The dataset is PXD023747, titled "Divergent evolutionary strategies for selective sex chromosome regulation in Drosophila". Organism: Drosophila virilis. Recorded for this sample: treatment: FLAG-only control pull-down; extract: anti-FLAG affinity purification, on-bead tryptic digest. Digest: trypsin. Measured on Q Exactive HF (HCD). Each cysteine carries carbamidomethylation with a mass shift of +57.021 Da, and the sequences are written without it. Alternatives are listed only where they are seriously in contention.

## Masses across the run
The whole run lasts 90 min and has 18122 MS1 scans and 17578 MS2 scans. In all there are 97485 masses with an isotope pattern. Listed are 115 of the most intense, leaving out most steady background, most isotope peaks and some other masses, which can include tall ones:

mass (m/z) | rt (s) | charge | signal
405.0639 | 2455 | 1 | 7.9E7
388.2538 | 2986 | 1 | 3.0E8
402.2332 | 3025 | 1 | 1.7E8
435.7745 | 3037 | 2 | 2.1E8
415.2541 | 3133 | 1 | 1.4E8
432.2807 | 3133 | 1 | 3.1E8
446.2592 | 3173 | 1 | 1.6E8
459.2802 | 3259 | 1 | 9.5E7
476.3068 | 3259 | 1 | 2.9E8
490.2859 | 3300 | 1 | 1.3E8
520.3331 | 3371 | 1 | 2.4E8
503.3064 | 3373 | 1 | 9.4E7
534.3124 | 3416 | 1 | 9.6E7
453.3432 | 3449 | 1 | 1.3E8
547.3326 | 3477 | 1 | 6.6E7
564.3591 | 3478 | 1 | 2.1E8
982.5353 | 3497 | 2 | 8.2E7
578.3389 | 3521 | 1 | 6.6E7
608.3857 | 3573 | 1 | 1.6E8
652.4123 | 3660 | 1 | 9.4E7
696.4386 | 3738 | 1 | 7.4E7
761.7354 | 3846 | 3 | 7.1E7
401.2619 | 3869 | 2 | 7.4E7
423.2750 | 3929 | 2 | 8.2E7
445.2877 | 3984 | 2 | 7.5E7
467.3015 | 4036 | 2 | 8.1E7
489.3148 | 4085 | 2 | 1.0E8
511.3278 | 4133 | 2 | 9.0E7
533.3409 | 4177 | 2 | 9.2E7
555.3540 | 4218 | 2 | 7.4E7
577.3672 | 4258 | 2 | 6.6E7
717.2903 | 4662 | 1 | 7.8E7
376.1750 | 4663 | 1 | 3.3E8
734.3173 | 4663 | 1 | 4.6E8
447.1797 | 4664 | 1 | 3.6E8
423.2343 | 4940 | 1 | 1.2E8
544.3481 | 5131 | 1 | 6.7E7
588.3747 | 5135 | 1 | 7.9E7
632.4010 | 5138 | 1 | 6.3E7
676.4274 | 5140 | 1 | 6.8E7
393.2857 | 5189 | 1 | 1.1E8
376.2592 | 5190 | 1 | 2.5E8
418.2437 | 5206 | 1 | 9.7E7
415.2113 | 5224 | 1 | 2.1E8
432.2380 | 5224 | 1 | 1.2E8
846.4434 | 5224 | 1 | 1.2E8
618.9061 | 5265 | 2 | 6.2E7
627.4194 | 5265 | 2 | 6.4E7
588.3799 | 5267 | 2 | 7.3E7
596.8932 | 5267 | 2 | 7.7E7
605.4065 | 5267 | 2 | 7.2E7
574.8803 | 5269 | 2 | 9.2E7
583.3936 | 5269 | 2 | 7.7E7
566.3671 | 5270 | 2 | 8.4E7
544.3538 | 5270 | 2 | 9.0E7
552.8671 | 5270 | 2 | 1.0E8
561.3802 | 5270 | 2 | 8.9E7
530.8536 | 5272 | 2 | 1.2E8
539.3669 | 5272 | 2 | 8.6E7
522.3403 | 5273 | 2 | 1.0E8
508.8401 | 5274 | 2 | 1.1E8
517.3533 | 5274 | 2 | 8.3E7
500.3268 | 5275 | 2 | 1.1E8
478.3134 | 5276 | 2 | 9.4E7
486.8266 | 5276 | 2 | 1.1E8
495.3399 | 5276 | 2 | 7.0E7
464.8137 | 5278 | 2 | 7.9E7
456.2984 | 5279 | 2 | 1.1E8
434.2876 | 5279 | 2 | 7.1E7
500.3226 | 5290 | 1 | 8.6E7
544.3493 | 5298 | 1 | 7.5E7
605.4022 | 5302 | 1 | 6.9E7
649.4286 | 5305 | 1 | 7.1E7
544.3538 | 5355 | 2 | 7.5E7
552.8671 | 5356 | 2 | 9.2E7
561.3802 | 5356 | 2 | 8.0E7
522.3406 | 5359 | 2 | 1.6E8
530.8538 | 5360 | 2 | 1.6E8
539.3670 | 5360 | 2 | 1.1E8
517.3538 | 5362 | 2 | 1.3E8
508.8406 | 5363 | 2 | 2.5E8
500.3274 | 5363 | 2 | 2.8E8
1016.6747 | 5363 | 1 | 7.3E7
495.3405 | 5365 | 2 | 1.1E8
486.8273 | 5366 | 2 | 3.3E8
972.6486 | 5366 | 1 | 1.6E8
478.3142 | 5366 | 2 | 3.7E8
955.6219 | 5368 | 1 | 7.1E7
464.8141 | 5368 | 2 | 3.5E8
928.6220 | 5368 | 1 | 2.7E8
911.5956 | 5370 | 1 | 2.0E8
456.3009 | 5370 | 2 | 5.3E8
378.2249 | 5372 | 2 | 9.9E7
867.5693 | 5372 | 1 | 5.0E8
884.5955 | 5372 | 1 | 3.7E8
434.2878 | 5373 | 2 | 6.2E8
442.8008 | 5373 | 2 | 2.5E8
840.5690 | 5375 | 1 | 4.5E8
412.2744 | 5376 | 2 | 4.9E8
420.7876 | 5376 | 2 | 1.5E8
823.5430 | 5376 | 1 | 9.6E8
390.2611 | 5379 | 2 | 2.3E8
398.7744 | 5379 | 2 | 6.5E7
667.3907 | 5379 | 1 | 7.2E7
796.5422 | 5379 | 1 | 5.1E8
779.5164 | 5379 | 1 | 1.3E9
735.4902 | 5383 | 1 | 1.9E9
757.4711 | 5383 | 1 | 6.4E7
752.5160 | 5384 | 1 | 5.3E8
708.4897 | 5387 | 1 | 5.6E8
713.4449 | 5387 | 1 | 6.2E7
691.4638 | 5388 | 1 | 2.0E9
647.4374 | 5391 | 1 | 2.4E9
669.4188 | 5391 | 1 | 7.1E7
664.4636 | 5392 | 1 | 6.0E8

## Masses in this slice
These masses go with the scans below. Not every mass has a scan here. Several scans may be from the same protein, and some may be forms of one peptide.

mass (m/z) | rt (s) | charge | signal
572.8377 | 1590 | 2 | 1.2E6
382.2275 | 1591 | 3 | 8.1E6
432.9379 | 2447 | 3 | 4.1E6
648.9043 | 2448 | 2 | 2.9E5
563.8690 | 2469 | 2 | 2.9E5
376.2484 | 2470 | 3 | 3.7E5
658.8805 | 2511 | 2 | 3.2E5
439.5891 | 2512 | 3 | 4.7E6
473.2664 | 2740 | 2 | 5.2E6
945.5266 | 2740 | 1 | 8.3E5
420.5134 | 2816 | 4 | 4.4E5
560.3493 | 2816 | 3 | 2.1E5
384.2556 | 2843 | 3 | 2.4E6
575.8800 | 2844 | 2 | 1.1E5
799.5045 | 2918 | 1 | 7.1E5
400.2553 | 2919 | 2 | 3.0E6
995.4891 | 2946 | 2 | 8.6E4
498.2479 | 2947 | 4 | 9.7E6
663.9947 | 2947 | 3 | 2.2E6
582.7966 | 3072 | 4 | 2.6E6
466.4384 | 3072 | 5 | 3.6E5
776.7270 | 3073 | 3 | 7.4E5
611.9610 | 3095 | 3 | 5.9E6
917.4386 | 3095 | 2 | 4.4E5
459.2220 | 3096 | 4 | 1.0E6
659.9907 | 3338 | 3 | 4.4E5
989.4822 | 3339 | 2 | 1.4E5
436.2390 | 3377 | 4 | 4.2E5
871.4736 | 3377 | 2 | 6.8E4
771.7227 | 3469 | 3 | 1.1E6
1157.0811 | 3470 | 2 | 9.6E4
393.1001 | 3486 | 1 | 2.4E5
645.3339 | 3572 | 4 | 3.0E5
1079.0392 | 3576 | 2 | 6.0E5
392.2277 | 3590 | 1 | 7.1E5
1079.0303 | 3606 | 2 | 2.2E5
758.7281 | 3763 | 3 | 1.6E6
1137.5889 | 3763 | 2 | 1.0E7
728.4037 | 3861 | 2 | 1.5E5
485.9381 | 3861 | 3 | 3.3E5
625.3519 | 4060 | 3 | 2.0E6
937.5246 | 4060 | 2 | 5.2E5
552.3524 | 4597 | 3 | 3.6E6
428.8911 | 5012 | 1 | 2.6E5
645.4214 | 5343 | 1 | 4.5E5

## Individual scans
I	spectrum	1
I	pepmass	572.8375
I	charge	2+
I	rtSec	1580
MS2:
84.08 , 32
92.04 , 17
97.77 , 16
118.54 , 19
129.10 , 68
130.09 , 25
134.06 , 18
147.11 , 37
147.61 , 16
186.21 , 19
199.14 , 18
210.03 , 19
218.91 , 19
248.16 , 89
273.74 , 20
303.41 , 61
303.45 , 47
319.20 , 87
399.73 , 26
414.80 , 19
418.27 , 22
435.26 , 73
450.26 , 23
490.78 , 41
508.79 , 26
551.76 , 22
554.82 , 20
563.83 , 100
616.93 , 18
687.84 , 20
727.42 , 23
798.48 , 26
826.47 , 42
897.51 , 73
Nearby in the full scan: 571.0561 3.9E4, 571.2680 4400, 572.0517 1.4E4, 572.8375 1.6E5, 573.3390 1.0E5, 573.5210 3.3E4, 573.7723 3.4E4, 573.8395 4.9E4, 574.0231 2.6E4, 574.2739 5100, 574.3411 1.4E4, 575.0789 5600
Sequence: RVDEKVVATK
ID confidence: good
Other candidates: none in contention
Ions assigned:
mz,ion
563.83,p-H2O(2+)
248.16,y2
319.20,y3
897.51,b8
129.10,y1-H2O
826.47,b7
490.78,b9-H2O(2+)
147.11,y1
84.08,imm(K-NH3)
798.48,a7
130.09,y1-NH3
727.42,b6
418.27,y4
199.14,int. VV

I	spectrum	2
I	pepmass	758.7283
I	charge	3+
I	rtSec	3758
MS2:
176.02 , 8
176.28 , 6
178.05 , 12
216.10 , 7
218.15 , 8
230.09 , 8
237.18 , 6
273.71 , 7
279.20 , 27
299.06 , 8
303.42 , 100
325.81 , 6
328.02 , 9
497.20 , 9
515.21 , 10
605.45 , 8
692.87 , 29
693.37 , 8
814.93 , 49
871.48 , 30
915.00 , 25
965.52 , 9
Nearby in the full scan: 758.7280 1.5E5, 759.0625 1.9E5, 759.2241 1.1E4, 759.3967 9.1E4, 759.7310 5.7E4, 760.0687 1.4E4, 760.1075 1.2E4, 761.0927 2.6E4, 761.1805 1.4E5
Sequence: [+42.0106]-STNTSIIMPGERVTIVEDAAK
ID confidence: good
Other candidates: none in contention
Ions assigned:
mz,ion
814.93,y15(2+)
871.48,y16(2+)
692.87,y13(2+)
915.00,y17(2+)
515.21,b5-H2O
965.52,y18(2+)
218.15,y2
216.10,int. TN

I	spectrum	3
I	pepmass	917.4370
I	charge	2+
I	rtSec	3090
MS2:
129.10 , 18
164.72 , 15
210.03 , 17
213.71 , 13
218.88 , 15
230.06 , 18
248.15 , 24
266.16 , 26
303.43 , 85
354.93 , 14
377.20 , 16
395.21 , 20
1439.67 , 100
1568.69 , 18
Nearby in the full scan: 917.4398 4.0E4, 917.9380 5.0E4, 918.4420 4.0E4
Sequence: HKEPNTFWVDNYQR
ID confidence: tentative
Other candidates: none in contention
Ions assigned:
mz,ion
1439.67,y11
266.16,b2
248.15,b2-H2O
395.21,b3
1568.69,y12
377.20,b3-H2O

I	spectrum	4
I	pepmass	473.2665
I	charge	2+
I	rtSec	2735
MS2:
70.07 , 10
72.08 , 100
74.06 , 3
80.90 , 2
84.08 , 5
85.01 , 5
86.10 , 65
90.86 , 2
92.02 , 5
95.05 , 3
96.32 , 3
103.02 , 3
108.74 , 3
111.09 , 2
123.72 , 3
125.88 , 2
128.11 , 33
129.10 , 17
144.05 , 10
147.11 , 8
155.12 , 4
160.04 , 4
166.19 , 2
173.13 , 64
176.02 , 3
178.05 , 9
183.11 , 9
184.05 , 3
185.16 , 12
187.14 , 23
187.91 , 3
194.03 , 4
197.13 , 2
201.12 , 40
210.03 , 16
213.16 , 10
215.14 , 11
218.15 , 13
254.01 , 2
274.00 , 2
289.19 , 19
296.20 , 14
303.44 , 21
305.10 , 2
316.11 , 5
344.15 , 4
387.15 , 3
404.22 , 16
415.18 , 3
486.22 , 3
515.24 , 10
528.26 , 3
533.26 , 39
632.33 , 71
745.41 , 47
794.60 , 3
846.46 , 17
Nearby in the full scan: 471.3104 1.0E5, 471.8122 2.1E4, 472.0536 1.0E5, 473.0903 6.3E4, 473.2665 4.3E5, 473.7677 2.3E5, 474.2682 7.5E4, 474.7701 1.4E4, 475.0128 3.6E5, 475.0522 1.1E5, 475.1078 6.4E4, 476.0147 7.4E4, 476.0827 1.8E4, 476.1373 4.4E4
Sequence: VTIVEDAAK
ID confidence: firm
Other candidates: none in contention
Ions assigned:
mz,ion
72.08,imm(V)
632.33,y6
86.10,imm(L/I)
173.13,a2
745.41,y7
201.12,b2
533.26,y5
187.14,int. TI-CO
289.19,y3
846.46,y8
129.10,y1-H2O
404.22,y4
296.20,b3-H2O
218.15,y2
185.16,int. IV-CO
215.14,int. TI
515.24,y5-H2O
213.16,int. IV
183.11,b2-H2O
147.11,y1
316.11,int. EDA
84.08,imm(K-NH3)
344.15,int. VED
415.18,int. VEDA
74.06,imm(T)
387.15,int. EDAA

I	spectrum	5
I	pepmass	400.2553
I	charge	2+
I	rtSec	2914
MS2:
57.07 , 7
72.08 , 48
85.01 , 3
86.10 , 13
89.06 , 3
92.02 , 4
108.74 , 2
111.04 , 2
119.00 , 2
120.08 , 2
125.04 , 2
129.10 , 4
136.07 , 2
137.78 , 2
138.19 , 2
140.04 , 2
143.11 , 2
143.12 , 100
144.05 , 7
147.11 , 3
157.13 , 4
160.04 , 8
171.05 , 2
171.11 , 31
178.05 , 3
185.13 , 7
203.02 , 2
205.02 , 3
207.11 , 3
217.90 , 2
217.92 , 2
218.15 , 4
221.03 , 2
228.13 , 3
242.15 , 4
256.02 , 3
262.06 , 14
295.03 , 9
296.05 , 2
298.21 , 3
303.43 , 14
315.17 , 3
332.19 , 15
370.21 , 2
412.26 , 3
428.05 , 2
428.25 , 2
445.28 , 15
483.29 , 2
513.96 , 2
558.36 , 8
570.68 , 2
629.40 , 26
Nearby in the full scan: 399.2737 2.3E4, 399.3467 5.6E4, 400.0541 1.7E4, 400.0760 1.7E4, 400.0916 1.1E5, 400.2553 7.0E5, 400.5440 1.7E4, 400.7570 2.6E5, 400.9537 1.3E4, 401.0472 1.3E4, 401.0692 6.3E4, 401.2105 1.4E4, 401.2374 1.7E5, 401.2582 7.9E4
Sequence: AVALLNAK
ID confidence: firm
Other candidates: none in contention
Ions assigned:
mz,ion
143.12,a2
72.08,imm(V)
171.11,b2
629.40,y6
445.28,y4
332.19,y3
86.10,imm(L/I)
558.36,y5
185.13,int. AL
218.15,y2
157.13,int. AL-CO
129.10,y1-H2O
242.15,b3
412.26,int. ALLN
147.11,y1
315.17,y3-NH3
298.21,int. ALL
228.13,int. LN
428.25,y4-NH3

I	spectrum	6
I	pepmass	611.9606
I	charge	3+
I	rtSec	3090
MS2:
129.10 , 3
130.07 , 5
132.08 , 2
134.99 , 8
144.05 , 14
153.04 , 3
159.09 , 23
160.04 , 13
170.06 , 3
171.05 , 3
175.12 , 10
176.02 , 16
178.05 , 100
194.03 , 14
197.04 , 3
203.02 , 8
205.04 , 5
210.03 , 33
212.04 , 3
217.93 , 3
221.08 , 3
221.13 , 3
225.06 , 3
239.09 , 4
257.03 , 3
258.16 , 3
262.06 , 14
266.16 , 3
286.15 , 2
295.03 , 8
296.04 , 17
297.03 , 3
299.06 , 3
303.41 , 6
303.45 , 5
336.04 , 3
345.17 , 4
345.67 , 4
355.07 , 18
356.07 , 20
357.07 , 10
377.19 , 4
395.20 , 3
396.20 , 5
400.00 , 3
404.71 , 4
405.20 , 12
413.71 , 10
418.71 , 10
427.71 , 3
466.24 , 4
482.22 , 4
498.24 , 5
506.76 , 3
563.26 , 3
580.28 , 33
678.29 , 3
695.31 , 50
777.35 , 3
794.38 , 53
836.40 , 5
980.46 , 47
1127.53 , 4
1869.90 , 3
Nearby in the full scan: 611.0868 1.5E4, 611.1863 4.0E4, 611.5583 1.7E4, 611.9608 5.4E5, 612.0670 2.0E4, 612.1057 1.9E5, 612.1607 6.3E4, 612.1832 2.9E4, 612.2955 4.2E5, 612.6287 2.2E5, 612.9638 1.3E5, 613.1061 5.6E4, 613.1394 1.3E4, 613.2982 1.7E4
Sequence: HKEPNTFWVDNYQR
ID confidence: firm
Other candidates: none in contention
Ions assigned:
mz,ion
794.38,y6
695.31,y5
980.46,y7
580.28,y4
159.09,imm(W)
418.71,b7-H2O(2+)
175.12,y1
836.40,b7-H2O
1127.53,y8
377.19,b3-H2O
345.17,b6-H2O(2+)
466.24,y3
345.67,b6-NH3(2+)
482.22,y7-NH3(2+)
563.26,y4-NH3
678.29,y5-NH3
266.16,b2
427.71,b7(2+)
395.20,b3
777.35,y6-NH3
286.15,y2-NH3

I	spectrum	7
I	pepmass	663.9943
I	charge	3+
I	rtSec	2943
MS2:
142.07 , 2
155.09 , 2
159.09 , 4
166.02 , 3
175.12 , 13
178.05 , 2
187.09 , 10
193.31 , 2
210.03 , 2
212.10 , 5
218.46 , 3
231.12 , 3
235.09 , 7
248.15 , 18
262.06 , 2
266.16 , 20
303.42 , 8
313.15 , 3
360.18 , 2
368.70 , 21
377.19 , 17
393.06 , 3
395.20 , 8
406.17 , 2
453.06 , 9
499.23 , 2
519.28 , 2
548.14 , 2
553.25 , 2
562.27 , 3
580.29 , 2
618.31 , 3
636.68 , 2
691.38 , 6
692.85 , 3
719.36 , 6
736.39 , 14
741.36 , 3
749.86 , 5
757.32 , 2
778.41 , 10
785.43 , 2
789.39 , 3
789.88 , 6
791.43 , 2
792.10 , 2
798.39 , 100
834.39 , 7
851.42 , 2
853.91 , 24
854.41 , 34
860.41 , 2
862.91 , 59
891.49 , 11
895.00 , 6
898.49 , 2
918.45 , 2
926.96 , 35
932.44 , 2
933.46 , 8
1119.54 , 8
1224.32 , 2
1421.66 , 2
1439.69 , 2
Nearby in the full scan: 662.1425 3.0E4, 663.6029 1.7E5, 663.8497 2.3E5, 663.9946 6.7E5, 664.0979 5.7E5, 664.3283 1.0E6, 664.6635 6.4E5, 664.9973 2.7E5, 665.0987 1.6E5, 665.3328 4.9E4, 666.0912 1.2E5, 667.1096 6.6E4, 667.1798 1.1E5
Relative to scan 6, the neutral mass is about 156.10 Da heavier. The peaks in common include scan 6's b2, b3 and y1. Shifted by that mass: scan 6's y4 to 736.39 (y5 here).
Sequence: HKEPNTFWVDNYQRR
ID confidence: firm
Other candidates: none in contention
Ions assigned:
mz,ion
798.39,y12(2+)
862.91,y13(2+)
926.96,y14(2+)
854.41,y13-H2O(2+)+i
853.91,y13-H2O(2+)
368.70,y5(2+)
266.16,b2
248.15,b2-H2O
377.19,b3-H2O
736.39,y5
175.12,y1
395.20,b3
1119.54,y8-NH3
933.46,y7-NH3
834.39,y6-NH3
789.88,y12-NH3(2+)
719.36,y5-NH3
749.86,y11(2+)
212.10,int. PN
159.09,imm(W)
562.27,int. NYQR
618.31,y14(3+)
789.39,y12-H2O(2+)
692.85,y10(2+)
313.15,int. PNT
918.45,y14-NH3(2+)
360.18,y5-NH3(2+)
406.17,int. NYQ

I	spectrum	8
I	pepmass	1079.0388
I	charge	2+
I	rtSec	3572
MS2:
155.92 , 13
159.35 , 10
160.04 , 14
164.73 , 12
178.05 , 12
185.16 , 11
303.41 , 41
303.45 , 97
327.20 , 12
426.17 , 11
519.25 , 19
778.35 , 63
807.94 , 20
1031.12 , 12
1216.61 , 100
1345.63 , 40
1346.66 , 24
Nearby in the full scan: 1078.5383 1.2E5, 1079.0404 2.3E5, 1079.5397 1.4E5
Sequence: VLNANADIEPELVCVNSNGK isolated at M+1
ID confidence: good
Other candidates: none in contention
Ions assigned:
mz,ion
1216.61,y11
778.35,y7
519.25,y5
327.20,b3
185.16,a2

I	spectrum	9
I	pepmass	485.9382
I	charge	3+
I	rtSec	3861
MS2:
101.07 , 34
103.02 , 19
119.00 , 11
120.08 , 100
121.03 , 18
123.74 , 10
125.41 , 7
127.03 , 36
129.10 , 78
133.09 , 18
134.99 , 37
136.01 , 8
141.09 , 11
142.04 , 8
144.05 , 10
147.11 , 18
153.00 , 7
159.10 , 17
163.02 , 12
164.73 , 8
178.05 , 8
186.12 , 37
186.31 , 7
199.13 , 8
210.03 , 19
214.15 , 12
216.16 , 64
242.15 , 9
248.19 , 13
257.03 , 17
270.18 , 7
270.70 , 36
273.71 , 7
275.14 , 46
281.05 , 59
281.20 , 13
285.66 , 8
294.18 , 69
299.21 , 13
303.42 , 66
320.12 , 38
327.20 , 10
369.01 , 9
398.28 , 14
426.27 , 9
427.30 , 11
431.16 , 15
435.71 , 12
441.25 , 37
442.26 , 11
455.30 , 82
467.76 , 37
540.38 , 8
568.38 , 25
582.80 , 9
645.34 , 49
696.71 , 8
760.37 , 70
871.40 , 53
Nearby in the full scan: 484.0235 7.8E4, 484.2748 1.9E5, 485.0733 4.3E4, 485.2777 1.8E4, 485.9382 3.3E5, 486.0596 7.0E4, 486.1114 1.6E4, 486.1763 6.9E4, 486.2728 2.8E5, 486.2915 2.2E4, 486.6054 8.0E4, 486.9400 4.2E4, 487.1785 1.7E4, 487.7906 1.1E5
Sequence: GKLGVLQDGFFFK
ID confidence: firm
Other candidates: none in contention
Ions assigned:
mz,ion
120.08,imm(F)
455.30,b5
129.10,y1-H2O
760.37,y6
294.18,y2
871.40,y7-NH3
645.34,y5
320.12,int. DGF
186.12,b2
441.25,y3
101.07,imm(Q)
568.38,b6
147.11,y1
398.28,int. KLGV
299.21,b3
281.20,b3-H2O
435.71,y7-H2O(2+)
427.30,a5
270.18,int. LGV

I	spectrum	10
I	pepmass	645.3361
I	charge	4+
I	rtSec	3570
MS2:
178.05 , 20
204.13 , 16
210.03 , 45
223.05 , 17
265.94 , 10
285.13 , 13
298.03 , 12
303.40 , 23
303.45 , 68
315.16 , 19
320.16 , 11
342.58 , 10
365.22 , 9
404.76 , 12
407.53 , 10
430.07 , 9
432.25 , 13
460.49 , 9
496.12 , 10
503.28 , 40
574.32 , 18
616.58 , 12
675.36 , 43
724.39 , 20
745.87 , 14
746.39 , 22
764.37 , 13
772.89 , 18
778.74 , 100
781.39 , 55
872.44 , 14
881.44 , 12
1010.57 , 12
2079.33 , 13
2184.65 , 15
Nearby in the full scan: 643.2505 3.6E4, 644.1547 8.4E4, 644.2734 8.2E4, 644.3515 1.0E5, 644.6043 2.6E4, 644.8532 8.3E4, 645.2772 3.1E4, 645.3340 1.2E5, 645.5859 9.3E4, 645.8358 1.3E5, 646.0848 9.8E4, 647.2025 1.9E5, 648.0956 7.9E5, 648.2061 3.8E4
Sequence: LKHFEKFNDTTEALSAATAAVEGK
ID confidence: good
Other candidates: none in contention
Ions assigned:
mz,ion
781.39,b13(2+)
675.36,y7
503.28,y5
746.39,y8
315.16,y3-H2O
574.32,y6
204.13,y2
745.87,b12(2+)
872.44,b15-H2O(2+)
432.25,y4
881.44,b15(2+)

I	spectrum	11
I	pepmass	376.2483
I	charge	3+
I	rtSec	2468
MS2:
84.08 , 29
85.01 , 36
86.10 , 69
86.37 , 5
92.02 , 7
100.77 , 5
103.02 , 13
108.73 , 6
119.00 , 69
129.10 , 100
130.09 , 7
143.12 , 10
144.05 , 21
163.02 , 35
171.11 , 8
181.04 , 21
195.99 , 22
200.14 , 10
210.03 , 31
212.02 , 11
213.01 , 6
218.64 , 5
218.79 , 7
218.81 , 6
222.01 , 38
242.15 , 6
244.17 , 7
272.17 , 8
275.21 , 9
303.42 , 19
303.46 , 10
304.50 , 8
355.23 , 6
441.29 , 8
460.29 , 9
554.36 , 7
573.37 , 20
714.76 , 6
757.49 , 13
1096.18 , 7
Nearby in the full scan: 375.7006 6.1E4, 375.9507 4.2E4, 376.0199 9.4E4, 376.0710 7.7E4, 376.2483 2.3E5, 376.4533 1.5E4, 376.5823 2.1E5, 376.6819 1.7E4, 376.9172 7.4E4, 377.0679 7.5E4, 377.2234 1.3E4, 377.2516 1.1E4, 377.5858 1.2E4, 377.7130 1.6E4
Sequence: AKAVALLNAKK
ID confidence: firm
Other candidates: none in contention
Ions assigned:
mz,ion
129.10,y1-H2O
86.10,imm(L/I)
84.08,imm(K-NH3)
573.37,y5
757.49,y7
200.14,b2
460.29,y4
275.21,y2
441.29,b5
130.09,y1-NH3
554.36,b6
242.15,int. AVA
355.23,int. AVAL

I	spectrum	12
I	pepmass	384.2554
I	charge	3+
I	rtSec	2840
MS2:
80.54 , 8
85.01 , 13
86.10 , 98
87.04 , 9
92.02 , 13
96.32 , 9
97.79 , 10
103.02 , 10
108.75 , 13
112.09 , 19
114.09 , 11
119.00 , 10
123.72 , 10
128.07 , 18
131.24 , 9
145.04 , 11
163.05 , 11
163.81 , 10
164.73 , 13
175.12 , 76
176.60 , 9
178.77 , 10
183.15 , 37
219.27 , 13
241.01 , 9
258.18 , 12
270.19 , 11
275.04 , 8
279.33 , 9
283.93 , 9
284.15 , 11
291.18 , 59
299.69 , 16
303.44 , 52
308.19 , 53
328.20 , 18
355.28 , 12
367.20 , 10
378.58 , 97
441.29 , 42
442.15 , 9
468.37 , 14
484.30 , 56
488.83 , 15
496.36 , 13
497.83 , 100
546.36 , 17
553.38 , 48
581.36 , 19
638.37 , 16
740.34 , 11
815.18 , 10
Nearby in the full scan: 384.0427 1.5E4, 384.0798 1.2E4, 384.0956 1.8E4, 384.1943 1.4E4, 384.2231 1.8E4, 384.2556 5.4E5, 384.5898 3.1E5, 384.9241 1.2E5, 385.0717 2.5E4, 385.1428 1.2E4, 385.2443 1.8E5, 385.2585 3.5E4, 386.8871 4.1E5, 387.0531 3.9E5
Sequence: RIILGPGLRR
ID confidence: good
Other candidates: none in contention
Ions assigned:
mz,ion
497.83,y9(2+)
86.10,imm(L/I)
378.58,p-NH3(3+)
175.12,y1
291.18,y5-NH3(2+)
484.30,y4-NH3
553.38,b5
441.29,y8(2+)
581.36,y5-NH3
112.09,imm(R-NH3)
328.20,y6(2+)
299.69,y5(2+)
638.37,y6-NH3
488.83,b9(2+)
468.37,a4
496.36,b4
355.28,a3
270.19,b2

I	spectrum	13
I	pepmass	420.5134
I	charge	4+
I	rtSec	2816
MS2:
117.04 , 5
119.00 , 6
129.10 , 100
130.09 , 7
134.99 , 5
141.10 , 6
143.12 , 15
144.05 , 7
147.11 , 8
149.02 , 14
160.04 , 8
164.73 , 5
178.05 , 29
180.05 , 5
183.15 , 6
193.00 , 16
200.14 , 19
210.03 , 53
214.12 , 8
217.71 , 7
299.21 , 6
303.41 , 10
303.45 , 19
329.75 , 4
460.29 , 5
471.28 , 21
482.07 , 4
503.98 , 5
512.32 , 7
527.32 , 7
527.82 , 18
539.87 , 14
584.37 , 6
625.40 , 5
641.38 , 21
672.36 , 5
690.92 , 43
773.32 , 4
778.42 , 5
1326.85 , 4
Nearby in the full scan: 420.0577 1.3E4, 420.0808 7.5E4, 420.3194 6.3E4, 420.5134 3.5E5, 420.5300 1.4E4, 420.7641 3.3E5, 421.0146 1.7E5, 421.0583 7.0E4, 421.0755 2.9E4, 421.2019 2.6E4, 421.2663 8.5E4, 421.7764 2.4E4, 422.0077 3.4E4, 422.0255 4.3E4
Sequence: VAKVNILIRPDGQKK
ID confidence: firm
Other candidates: none in contention
Ions assigned:
mz,ion
129.10,y1-H2O
690.92,y12(2+)
471.28,y8(2+)
641.38,y11(2+)
527.82,y9(2+)
143.12,a2
147.11,y1
527.32,y14(3+)
512.32,b5
130.09,y1-NH3
584.37,y10(2+)
141.10,b3-H2O(2+)
299.21,b3
460.29,y4
672.36,y6
625.40,b6

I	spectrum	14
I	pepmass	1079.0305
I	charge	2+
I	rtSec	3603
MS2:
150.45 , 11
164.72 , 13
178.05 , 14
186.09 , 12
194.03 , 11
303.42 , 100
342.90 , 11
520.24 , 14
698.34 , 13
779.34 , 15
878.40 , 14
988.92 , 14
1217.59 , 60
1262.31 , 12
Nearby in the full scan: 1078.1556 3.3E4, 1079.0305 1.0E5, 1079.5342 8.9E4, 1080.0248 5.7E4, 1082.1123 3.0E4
Sequence: VLNANADIEPELVCVNSN[+0.9840]GK
ID confidence: fair
Other candidates: VLNANADIEPELVCVN[+0.9840]SNGK (speculative)
Same sequence; the site is what is uncertain.
Ions assigned under the best match:
mz,ion
1217.59,y11
779.34,y7
878.40,y8
520.24,y5
698.34,b7

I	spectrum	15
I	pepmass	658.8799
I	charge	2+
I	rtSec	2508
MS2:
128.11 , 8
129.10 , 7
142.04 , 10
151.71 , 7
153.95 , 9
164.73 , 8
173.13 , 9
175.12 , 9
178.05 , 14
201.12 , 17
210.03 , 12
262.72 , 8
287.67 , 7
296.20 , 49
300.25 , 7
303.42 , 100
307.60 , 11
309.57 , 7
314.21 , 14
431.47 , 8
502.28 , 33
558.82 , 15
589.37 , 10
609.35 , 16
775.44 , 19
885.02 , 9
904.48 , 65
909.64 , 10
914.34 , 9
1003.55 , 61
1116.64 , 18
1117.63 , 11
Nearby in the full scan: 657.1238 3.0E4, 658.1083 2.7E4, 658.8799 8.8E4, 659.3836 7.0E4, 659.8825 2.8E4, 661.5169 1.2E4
Relative to scan 4, this peptide measures about 371.23 Da heavier. Shared peaks include scan 4's b2. Shifted by that mass: that scan's y2 to 589.37 (y5 here), y4 to 775.44 (y7 here), y5 to 904.48 (y8 here), y6 to 1003.55 (y9 here), y7 to 1116.64 (y10 here).
Sequence: VTIVEDAAKSKR
ID confidence: firm
Other candidates: none in contention
Ions assigned:
mz,ion
904.48,y8
1003.55,y9
296.20,b3-H2O
502.28,y9(2+)
775.44,y7
1116.64,y10
201.12,b2
609.35,y11(2+)
558.82,y10(2+)
314.21,b3
589.37,y5
173.13,a2
175.12,y1

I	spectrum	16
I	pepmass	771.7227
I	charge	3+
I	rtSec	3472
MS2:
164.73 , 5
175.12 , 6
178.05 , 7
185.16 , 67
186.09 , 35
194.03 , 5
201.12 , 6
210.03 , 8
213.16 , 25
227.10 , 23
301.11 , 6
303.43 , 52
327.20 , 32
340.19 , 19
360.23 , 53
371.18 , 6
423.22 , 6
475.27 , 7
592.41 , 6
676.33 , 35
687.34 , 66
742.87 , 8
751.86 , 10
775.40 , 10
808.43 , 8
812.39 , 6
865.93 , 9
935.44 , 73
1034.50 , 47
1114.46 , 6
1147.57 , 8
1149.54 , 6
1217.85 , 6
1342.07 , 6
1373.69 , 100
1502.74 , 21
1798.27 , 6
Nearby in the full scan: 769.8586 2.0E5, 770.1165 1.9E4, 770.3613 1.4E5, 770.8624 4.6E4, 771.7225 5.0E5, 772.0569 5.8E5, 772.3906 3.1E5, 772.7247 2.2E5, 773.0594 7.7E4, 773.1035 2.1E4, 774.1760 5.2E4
Sequence: VLNANADIEPELVCVNSN[+0.9840]GKR
ID confidence: firm
Other candidates: none in contention
Ions assigned:
mz,ion
1373.69,y12
935.44,y8
185.16,a2
687.34,y12(2+)
360.23,y3
1034.50,y9
186.09,int. NA
676.33,y6
327.20,b3
213.16,b2
227.10,int. EP
1502.74,y13
340.19,int. IEP
775.40,y7
751.86,y13(2+)
865.93,y15(2+)
1147.57,y10
742.87,y13-H2O(2+)
475.27,y4
175.12,y1
1149.54,b11-NH3
301.11,int. NAD

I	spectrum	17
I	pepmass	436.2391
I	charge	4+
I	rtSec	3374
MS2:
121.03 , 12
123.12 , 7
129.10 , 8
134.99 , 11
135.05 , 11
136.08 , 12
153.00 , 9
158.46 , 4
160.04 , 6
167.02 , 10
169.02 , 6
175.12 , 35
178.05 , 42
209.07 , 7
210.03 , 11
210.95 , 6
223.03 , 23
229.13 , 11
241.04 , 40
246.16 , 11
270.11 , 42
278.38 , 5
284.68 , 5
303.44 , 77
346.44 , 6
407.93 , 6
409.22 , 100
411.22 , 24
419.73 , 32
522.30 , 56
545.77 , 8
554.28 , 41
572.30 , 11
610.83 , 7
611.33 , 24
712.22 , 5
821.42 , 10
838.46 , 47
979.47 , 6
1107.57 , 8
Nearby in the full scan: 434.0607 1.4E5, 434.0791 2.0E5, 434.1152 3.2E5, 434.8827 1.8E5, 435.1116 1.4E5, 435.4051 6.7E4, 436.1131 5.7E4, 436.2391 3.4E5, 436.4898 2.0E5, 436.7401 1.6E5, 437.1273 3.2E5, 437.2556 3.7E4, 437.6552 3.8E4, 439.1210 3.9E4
Sequence: KNRPDLNPGDLLYAR
ID confidence: firm
Other candidates: none in contention
Ions assigned:
mz,ion
409.22,y3
522.30,y4
838.46,b7
270.11,int. PGD
554.28,b10(2+)
175.12,y1
419.73,b7(2+)
611.33,b5
411.22,b7-NH3(2+)
136.08,imm(Y)
229.13,y2-NH3
246.16,y2
821.42,b7-NH3
1107.57,b10
545.77,b10-NH3(2+)
610.83,b11(2+)

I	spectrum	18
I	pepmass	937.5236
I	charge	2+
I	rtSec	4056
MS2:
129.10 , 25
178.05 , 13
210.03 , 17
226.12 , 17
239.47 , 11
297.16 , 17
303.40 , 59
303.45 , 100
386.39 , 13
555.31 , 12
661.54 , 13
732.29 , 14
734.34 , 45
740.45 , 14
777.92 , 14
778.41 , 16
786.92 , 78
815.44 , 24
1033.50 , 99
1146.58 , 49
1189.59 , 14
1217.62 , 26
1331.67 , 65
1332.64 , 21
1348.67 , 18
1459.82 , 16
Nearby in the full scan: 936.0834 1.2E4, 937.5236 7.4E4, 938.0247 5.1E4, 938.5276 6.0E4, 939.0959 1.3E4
Sequence: LARDYDALDIANKIGII
ID confidence: good
Other candidates: none in contention
Ions assigned:
mz,ion
1033.50,b9
786.92,b14(2+)
1331.67,b12
1146.58,b10
734.34,b6
1217.62,b11
815.44,b15(2+)
778.41,b14-NH3(2+)
777.92,b14-H2O(2+)

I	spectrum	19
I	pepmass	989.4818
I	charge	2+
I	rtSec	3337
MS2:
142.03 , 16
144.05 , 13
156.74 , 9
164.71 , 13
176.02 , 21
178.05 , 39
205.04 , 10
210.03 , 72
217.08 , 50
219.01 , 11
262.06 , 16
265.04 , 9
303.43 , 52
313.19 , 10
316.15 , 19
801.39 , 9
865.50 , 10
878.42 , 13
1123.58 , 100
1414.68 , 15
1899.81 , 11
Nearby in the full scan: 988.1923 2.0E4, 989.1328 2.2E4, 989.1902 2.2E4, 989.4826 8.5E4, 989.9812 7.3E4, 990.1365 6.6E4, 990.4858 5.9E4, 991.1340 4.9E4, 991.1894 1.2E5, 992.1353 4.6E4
Sequence: SEVFTYQPEADNTLHVK
ID confidence: good
Other candidates: none in contention
Ions assigned:
mz,ion
1123.58,y10
217.08,b2
316.15,b3
1414.68,y12

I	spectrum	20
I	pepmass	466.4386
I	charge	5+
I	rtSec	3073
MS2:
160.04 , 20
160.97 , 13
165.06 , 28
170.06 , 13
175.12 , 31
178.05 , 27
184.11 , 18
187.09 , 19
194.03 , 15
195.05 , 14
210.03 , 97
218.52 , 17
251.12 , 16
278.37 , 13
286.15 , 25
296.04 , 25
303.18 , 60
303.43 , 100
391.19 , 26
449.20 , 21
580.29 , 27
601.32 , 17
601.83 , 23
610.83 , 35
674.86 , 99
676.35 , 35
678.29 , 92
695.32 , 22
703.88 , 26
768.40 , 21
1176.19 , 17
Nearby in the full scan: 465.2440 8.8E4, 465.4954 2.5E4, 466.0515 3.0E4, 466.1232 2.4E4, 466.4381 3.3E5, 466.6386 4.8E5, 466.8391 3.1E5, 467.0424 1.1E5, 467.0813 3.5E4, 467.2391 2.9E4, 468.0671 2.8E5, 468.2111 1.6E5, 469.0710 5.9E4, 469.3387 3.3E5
Compared with scan 6, this peptide measures about 494.30 Da heavier. Shared peaks include that scan's y1, y4 and y5. Shifted by that mass, divided by the ion's charge: that scan's b7(2+) to 674.86 (b12(2+) here).
Sequence: AGPLRHKEPNTFWVDNYQR
ID confidence: good
Other candidates: none in contention
Ions assigned:
mz,ion
674.86,b12(2+)
678.29,y5-NH3
303.18,y2
175.12,y1
580.29,y4
286.15,y2-NH3
695.32,y5
601.32,b11(2+)

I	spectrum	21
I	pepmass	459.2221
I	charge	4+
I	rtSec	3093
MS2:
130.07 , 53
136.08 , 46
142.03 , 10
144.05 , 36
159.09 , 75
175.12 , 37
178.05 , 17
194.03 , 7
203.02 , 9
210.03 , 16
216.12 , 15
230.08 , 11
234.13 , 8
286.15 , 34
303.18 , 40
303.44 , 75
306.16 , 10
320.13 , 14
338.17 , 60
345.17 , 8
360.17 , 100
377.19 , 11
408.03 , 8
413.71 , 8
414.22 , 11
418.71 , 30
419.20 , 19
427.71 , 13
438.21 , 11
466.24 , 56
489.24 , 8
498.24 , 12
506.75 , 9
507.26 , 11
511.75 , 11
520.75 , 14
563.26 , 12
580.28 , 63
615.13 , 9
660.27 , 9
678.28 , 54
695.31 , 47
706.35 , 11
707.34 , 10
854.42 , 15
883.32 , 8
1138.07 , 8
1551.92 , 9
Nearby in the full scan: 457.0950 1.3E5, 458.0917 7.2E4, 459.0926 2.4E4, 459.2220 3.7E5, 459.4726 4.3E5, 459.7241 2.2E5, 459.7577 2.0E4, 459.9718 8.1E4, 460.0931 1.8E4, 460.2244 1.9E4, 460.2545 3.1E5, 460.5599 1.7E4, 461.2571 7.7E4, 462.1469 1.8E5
Same neutral mass as scan 6, in a different charge state and at about the same time. The peaks in common include scan 6's b7(2+), y1, y3, y4 and y5.
Sequence: HKEPNTFWVDNYQR
ID confidence: firm
Other candidates: none in contention
Ions assigned:
mz,ion
159.09,imm(W)
580.28,y4
466.24,y3
678.28,y5-NH3
695.31,y5
136.08,imm(Y)
303.18,y2
175.12,y1
286.15,y2-NH3
418.71,b7-H2O(2+)
419.20,b7-NH3(2+)
854.42,b7
520.75,b8(2+)
427.71,b7(2+)
563.26,y4-NH3
230.08,int. DN
511.75,b8-H2O(2+)
377.19,b3-H2O
707.34,b6
345.17,b6-H2O(2+)

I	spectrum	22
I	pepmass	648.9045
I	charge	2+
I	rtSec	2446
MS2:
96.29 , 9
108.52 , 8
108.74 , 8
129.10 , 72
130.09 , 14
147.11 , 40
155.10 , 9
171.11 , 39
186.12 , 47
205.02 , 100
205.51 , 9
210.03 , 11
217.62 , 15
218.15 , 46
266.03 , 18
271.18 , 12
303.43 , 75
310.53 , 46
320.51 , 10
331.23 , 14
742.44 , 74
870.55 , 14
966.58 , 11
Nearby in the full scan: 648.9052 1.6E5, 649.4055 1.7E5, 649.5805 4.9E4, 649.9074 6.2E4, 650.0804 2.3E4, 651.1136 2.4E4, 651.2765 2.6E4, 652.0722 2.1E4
Sequence: LGAGKKPQSVLAK
ID confidence: firm
Other candidates: none in contention
Ions assigned:
mz,ion
742.44,y7
129.10,y1-H2O
218.15,y2
147.11,y1
171.11,b2
870.55,y8
130.09,y1-NH3
331.23,y3
966.58,b10

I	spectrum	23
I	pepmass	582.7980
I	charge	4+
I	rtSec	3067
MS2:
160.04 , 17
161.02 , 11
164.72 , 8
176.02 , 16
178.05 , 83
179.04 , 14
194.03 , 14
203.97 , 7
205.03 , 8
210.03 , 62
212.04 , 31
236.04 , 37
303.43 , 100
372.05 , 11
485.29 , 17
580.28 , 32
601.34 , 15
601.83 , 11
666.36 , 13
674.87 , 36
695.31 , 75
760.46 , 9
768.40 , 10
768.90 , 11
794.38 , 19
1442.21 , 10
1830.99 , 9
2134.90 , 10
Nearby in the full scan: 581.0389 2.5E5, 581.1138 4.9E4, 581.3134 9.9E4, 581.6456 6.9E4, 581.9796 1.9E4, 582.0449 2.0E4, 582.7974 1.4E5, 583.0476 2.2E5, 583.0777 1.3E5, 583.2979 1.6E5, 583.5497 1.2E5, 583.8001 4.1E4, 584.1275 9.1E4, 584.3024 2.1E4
The same neutral mass as scan 20, at another charge and at about the same time. Recurring here: scan 20's b12(2+), y4 and y5.
Sequence: AGPLRHKEPNTFWVDNYQR
ID confidence: good
Other candidates: none in contention
Ions assigned:
mz,ion
695.31,y5
674.87,b12(2+)
580.28,y4
794.38,y6
760.46,b7

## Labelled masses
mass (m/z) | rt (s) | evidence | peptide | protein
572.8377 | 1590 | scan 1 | RVDEKVVATK | Exosome complex component RRP40 (B4LVK2)
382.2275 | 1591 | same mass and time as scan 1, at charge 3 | RVDEKVVATK | Exosome complex component RRP40 (B4LVK2)
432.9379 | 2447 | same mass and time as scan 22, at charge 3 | LGAGKKPQSVLAK | Large ribosomal subunit protein uL23 N-terminal domain-containing protein (B4LBU6)
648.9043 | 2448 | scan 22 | LGAGKKPQSVLAK | Large ribosomal subunit protein uL23 N-terminal domain-containing protein (B4LBU6)
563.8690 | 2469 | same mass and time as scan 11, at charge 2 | AKAVALLNAKK | Large ribosomal subunit protein uL23 N-terminal domain-containing protein (B4LBU6)
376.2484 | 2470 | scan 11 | AKAVALLNAKK | Large ribosomal subunit protein uL23 N-terminal domain-containing protein (B4LBU6)
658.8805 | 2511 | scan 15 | VTIVEDAAKSKR | Exosome complex component RRP40 (B4LVK2)
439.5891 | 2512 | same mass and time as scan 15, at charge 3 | VTIVEDAAKSKR | Exosome complex component RRP40 (B4LVK2)
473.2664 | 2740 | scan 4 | VTIVEDAAK | Exosome complex component RRP40 (B4LVK2)
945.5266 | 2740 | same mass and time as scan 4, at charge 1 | VTIVEDAAK | Exosome complex component RRP40 (B4LVK2)
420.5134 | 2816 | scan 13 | VAKVNILIRPDGQKK | Large ribosomal subunit protein uL23 N-terminal domain-containing protein (B4LBU6)
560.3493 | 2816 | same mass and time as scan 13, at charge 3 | VAKVNILIRPDGQKK | Large ribosomal subunit protein uL23 N-terminal domain-containing protein (B4LBU6)
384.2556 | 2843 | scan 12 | RIILGPGLRR | Exosome complex component RRP40 (B4LVK2)
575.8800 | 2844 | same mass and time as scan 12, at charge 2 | RIILGPGLRR | Exosome complex component RRP40 (B4LVK2)
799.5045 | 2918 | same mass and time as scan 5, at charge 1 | AVALLNAK | Large ribosomal subunit protein uL23 N-terminal domain-containing protein (B4LBU6)
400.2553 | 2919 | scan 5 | AVALLNAK | Large ribosomal subunit protein uL23 N-terminal domain-containing protein (B4LBU6)
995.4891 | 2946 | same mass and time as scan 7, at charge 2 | HKEPNTFWVDNYQRR | Exosome complex component RRP40 (B4LVK2)
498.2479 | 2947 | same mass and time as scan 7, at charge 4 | HKEPNTFWVDNYQRR | Exosome complex component RRP40 (B4LVK2)
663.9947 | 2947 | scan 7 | HKEPNTFWVDNYQRR | Exosome complex component RRP40 (B4LVK2)
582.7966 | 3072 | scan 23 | AGPLRHKEPNTFWVDNYQR | Exosome complex component RRP40 (B4LVK2)
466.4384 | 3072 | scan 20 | AGPLRHKEPNTFWVDNYQR | Exosome complex component RRP40 (B4LVK2)
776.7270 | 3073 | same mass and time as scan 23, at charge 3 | AGPLRHKEPNTFWVDNYQR | Exosome complex component RRP40 (B4LVK2)
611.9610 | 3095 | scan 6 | HKEPNTFWVDNYQR | Exosome complex component RRP40 (B4LVK2)
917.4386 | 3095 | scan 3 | HKEPNTFWVDNYQR (uncertain) | Exosome complex component RRP40 (B4LVK2), if the peptide is right
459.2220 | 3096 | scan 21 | HKEPNTFWVDNYQR | Exosome complex component RRP40 (B4LVK2)
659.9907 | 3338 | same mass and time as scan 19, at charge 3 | SEVFTYQPEADNTLHVK | Nucleolar protein 58 (B4LRP1)
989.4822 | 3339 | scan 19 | SEVFTYQPEADNTLHVK | Nucleolar protein 58 (B4LRP1)
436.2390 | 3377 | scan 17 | KNRPDLNPGDLLYAR | Exosome complex component RRP40 (B4LVK2)
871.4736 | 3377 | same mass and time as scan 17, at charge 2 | KNRPDLNPGDLLYAR | Exosome complex component RRP40 (B4LVK2)
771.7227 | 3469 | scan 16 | VLNANADIEPELVCVNSN[+0.9840]GKR | Exosome complex component RRP40 (B4LVK2)
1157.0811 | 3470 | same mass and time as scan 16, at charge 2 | VLNANADIEPELVCVNSN[+0.9840]GKR | Exosome complex component RRP40 (B4LVK2)
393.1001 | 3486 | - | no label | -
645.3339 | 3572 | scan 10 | LKHFEKFNDTTEALSAATAAVEGK | Nucleolar protein 58 (B4LRP1)
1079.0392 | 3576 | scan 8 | VLNANADIEPELVCVNSNGK isolated at M+1 | Exosome complex component RRP40 (B4LVK2)
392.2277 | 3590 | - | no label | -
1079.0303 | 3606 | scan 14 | VLNANADIEPELVCVNSN[+0.9840]GK (site uncertain) | Exosome complex component RRP40 (B4LVK2)
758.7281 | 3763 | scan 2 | [+42.0106]-STNTSIIMPGERVTIVEDAAK | Exosome complex component RRP40 (B4LVK2)
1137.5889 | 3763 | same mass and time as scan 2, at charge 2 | [+42.0106]-STNTSIIMPGERVTIVEDAAK | Exosome complex component RRP40 (B4LVK2)
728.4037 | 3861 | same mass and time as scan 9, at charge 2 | GKLGVLQDGFFFK | Exosome complex component RRP40 (B4LVK2)
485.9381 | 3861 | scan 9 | GKLGVLQDGFFFK | Exosome complex component RRP40 (B4LVK2)
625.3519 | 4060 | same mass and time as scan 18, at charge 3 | LARDYDALDIANKIGII | Large ribosomal subunit protein uL23 N-terminal domain-containing protein (B4LBU6)
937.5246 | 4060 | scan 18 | LARDYDALDIANKIGII | Large ribosomal subunit protein uL23 N-terminal domain-containing protein (B4LBU6)
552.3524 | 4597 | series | likely a PEG-type polymer or detergent, in a series 44.026 Da apart in neutral mass | -
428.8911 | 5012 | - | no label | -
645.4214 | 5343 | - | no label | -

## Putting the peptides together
- Scans 1, 2, 4, 6, 7, 8, 9, 12, 14, 15, 16, 17, 20, 21 and 23: 12 peptides of Exosome complex component RRP40 (Dvir\GJ22758, B4LVK2). These scans cover residues 2-63 and 107-155 of its 232 residues. Scan 3 may belong here too.
- Scans 5, 11, 13, 18 and 22: 5 peptides of Large ribosomal subunit protein uL23 N-terminal domain-containing protein (Dvir\GJ12535, B4LBU6). These scans cover residues 92-104, 133-143, 241-255 and 260-276 of its 276 residues.
- Scans 10 and 19: 2 peptides of Nucleolar protein 58 (Dvir\GJ17567, B4LRP1). These scans cover residues 44-67 and 424-440 of its 518 residues.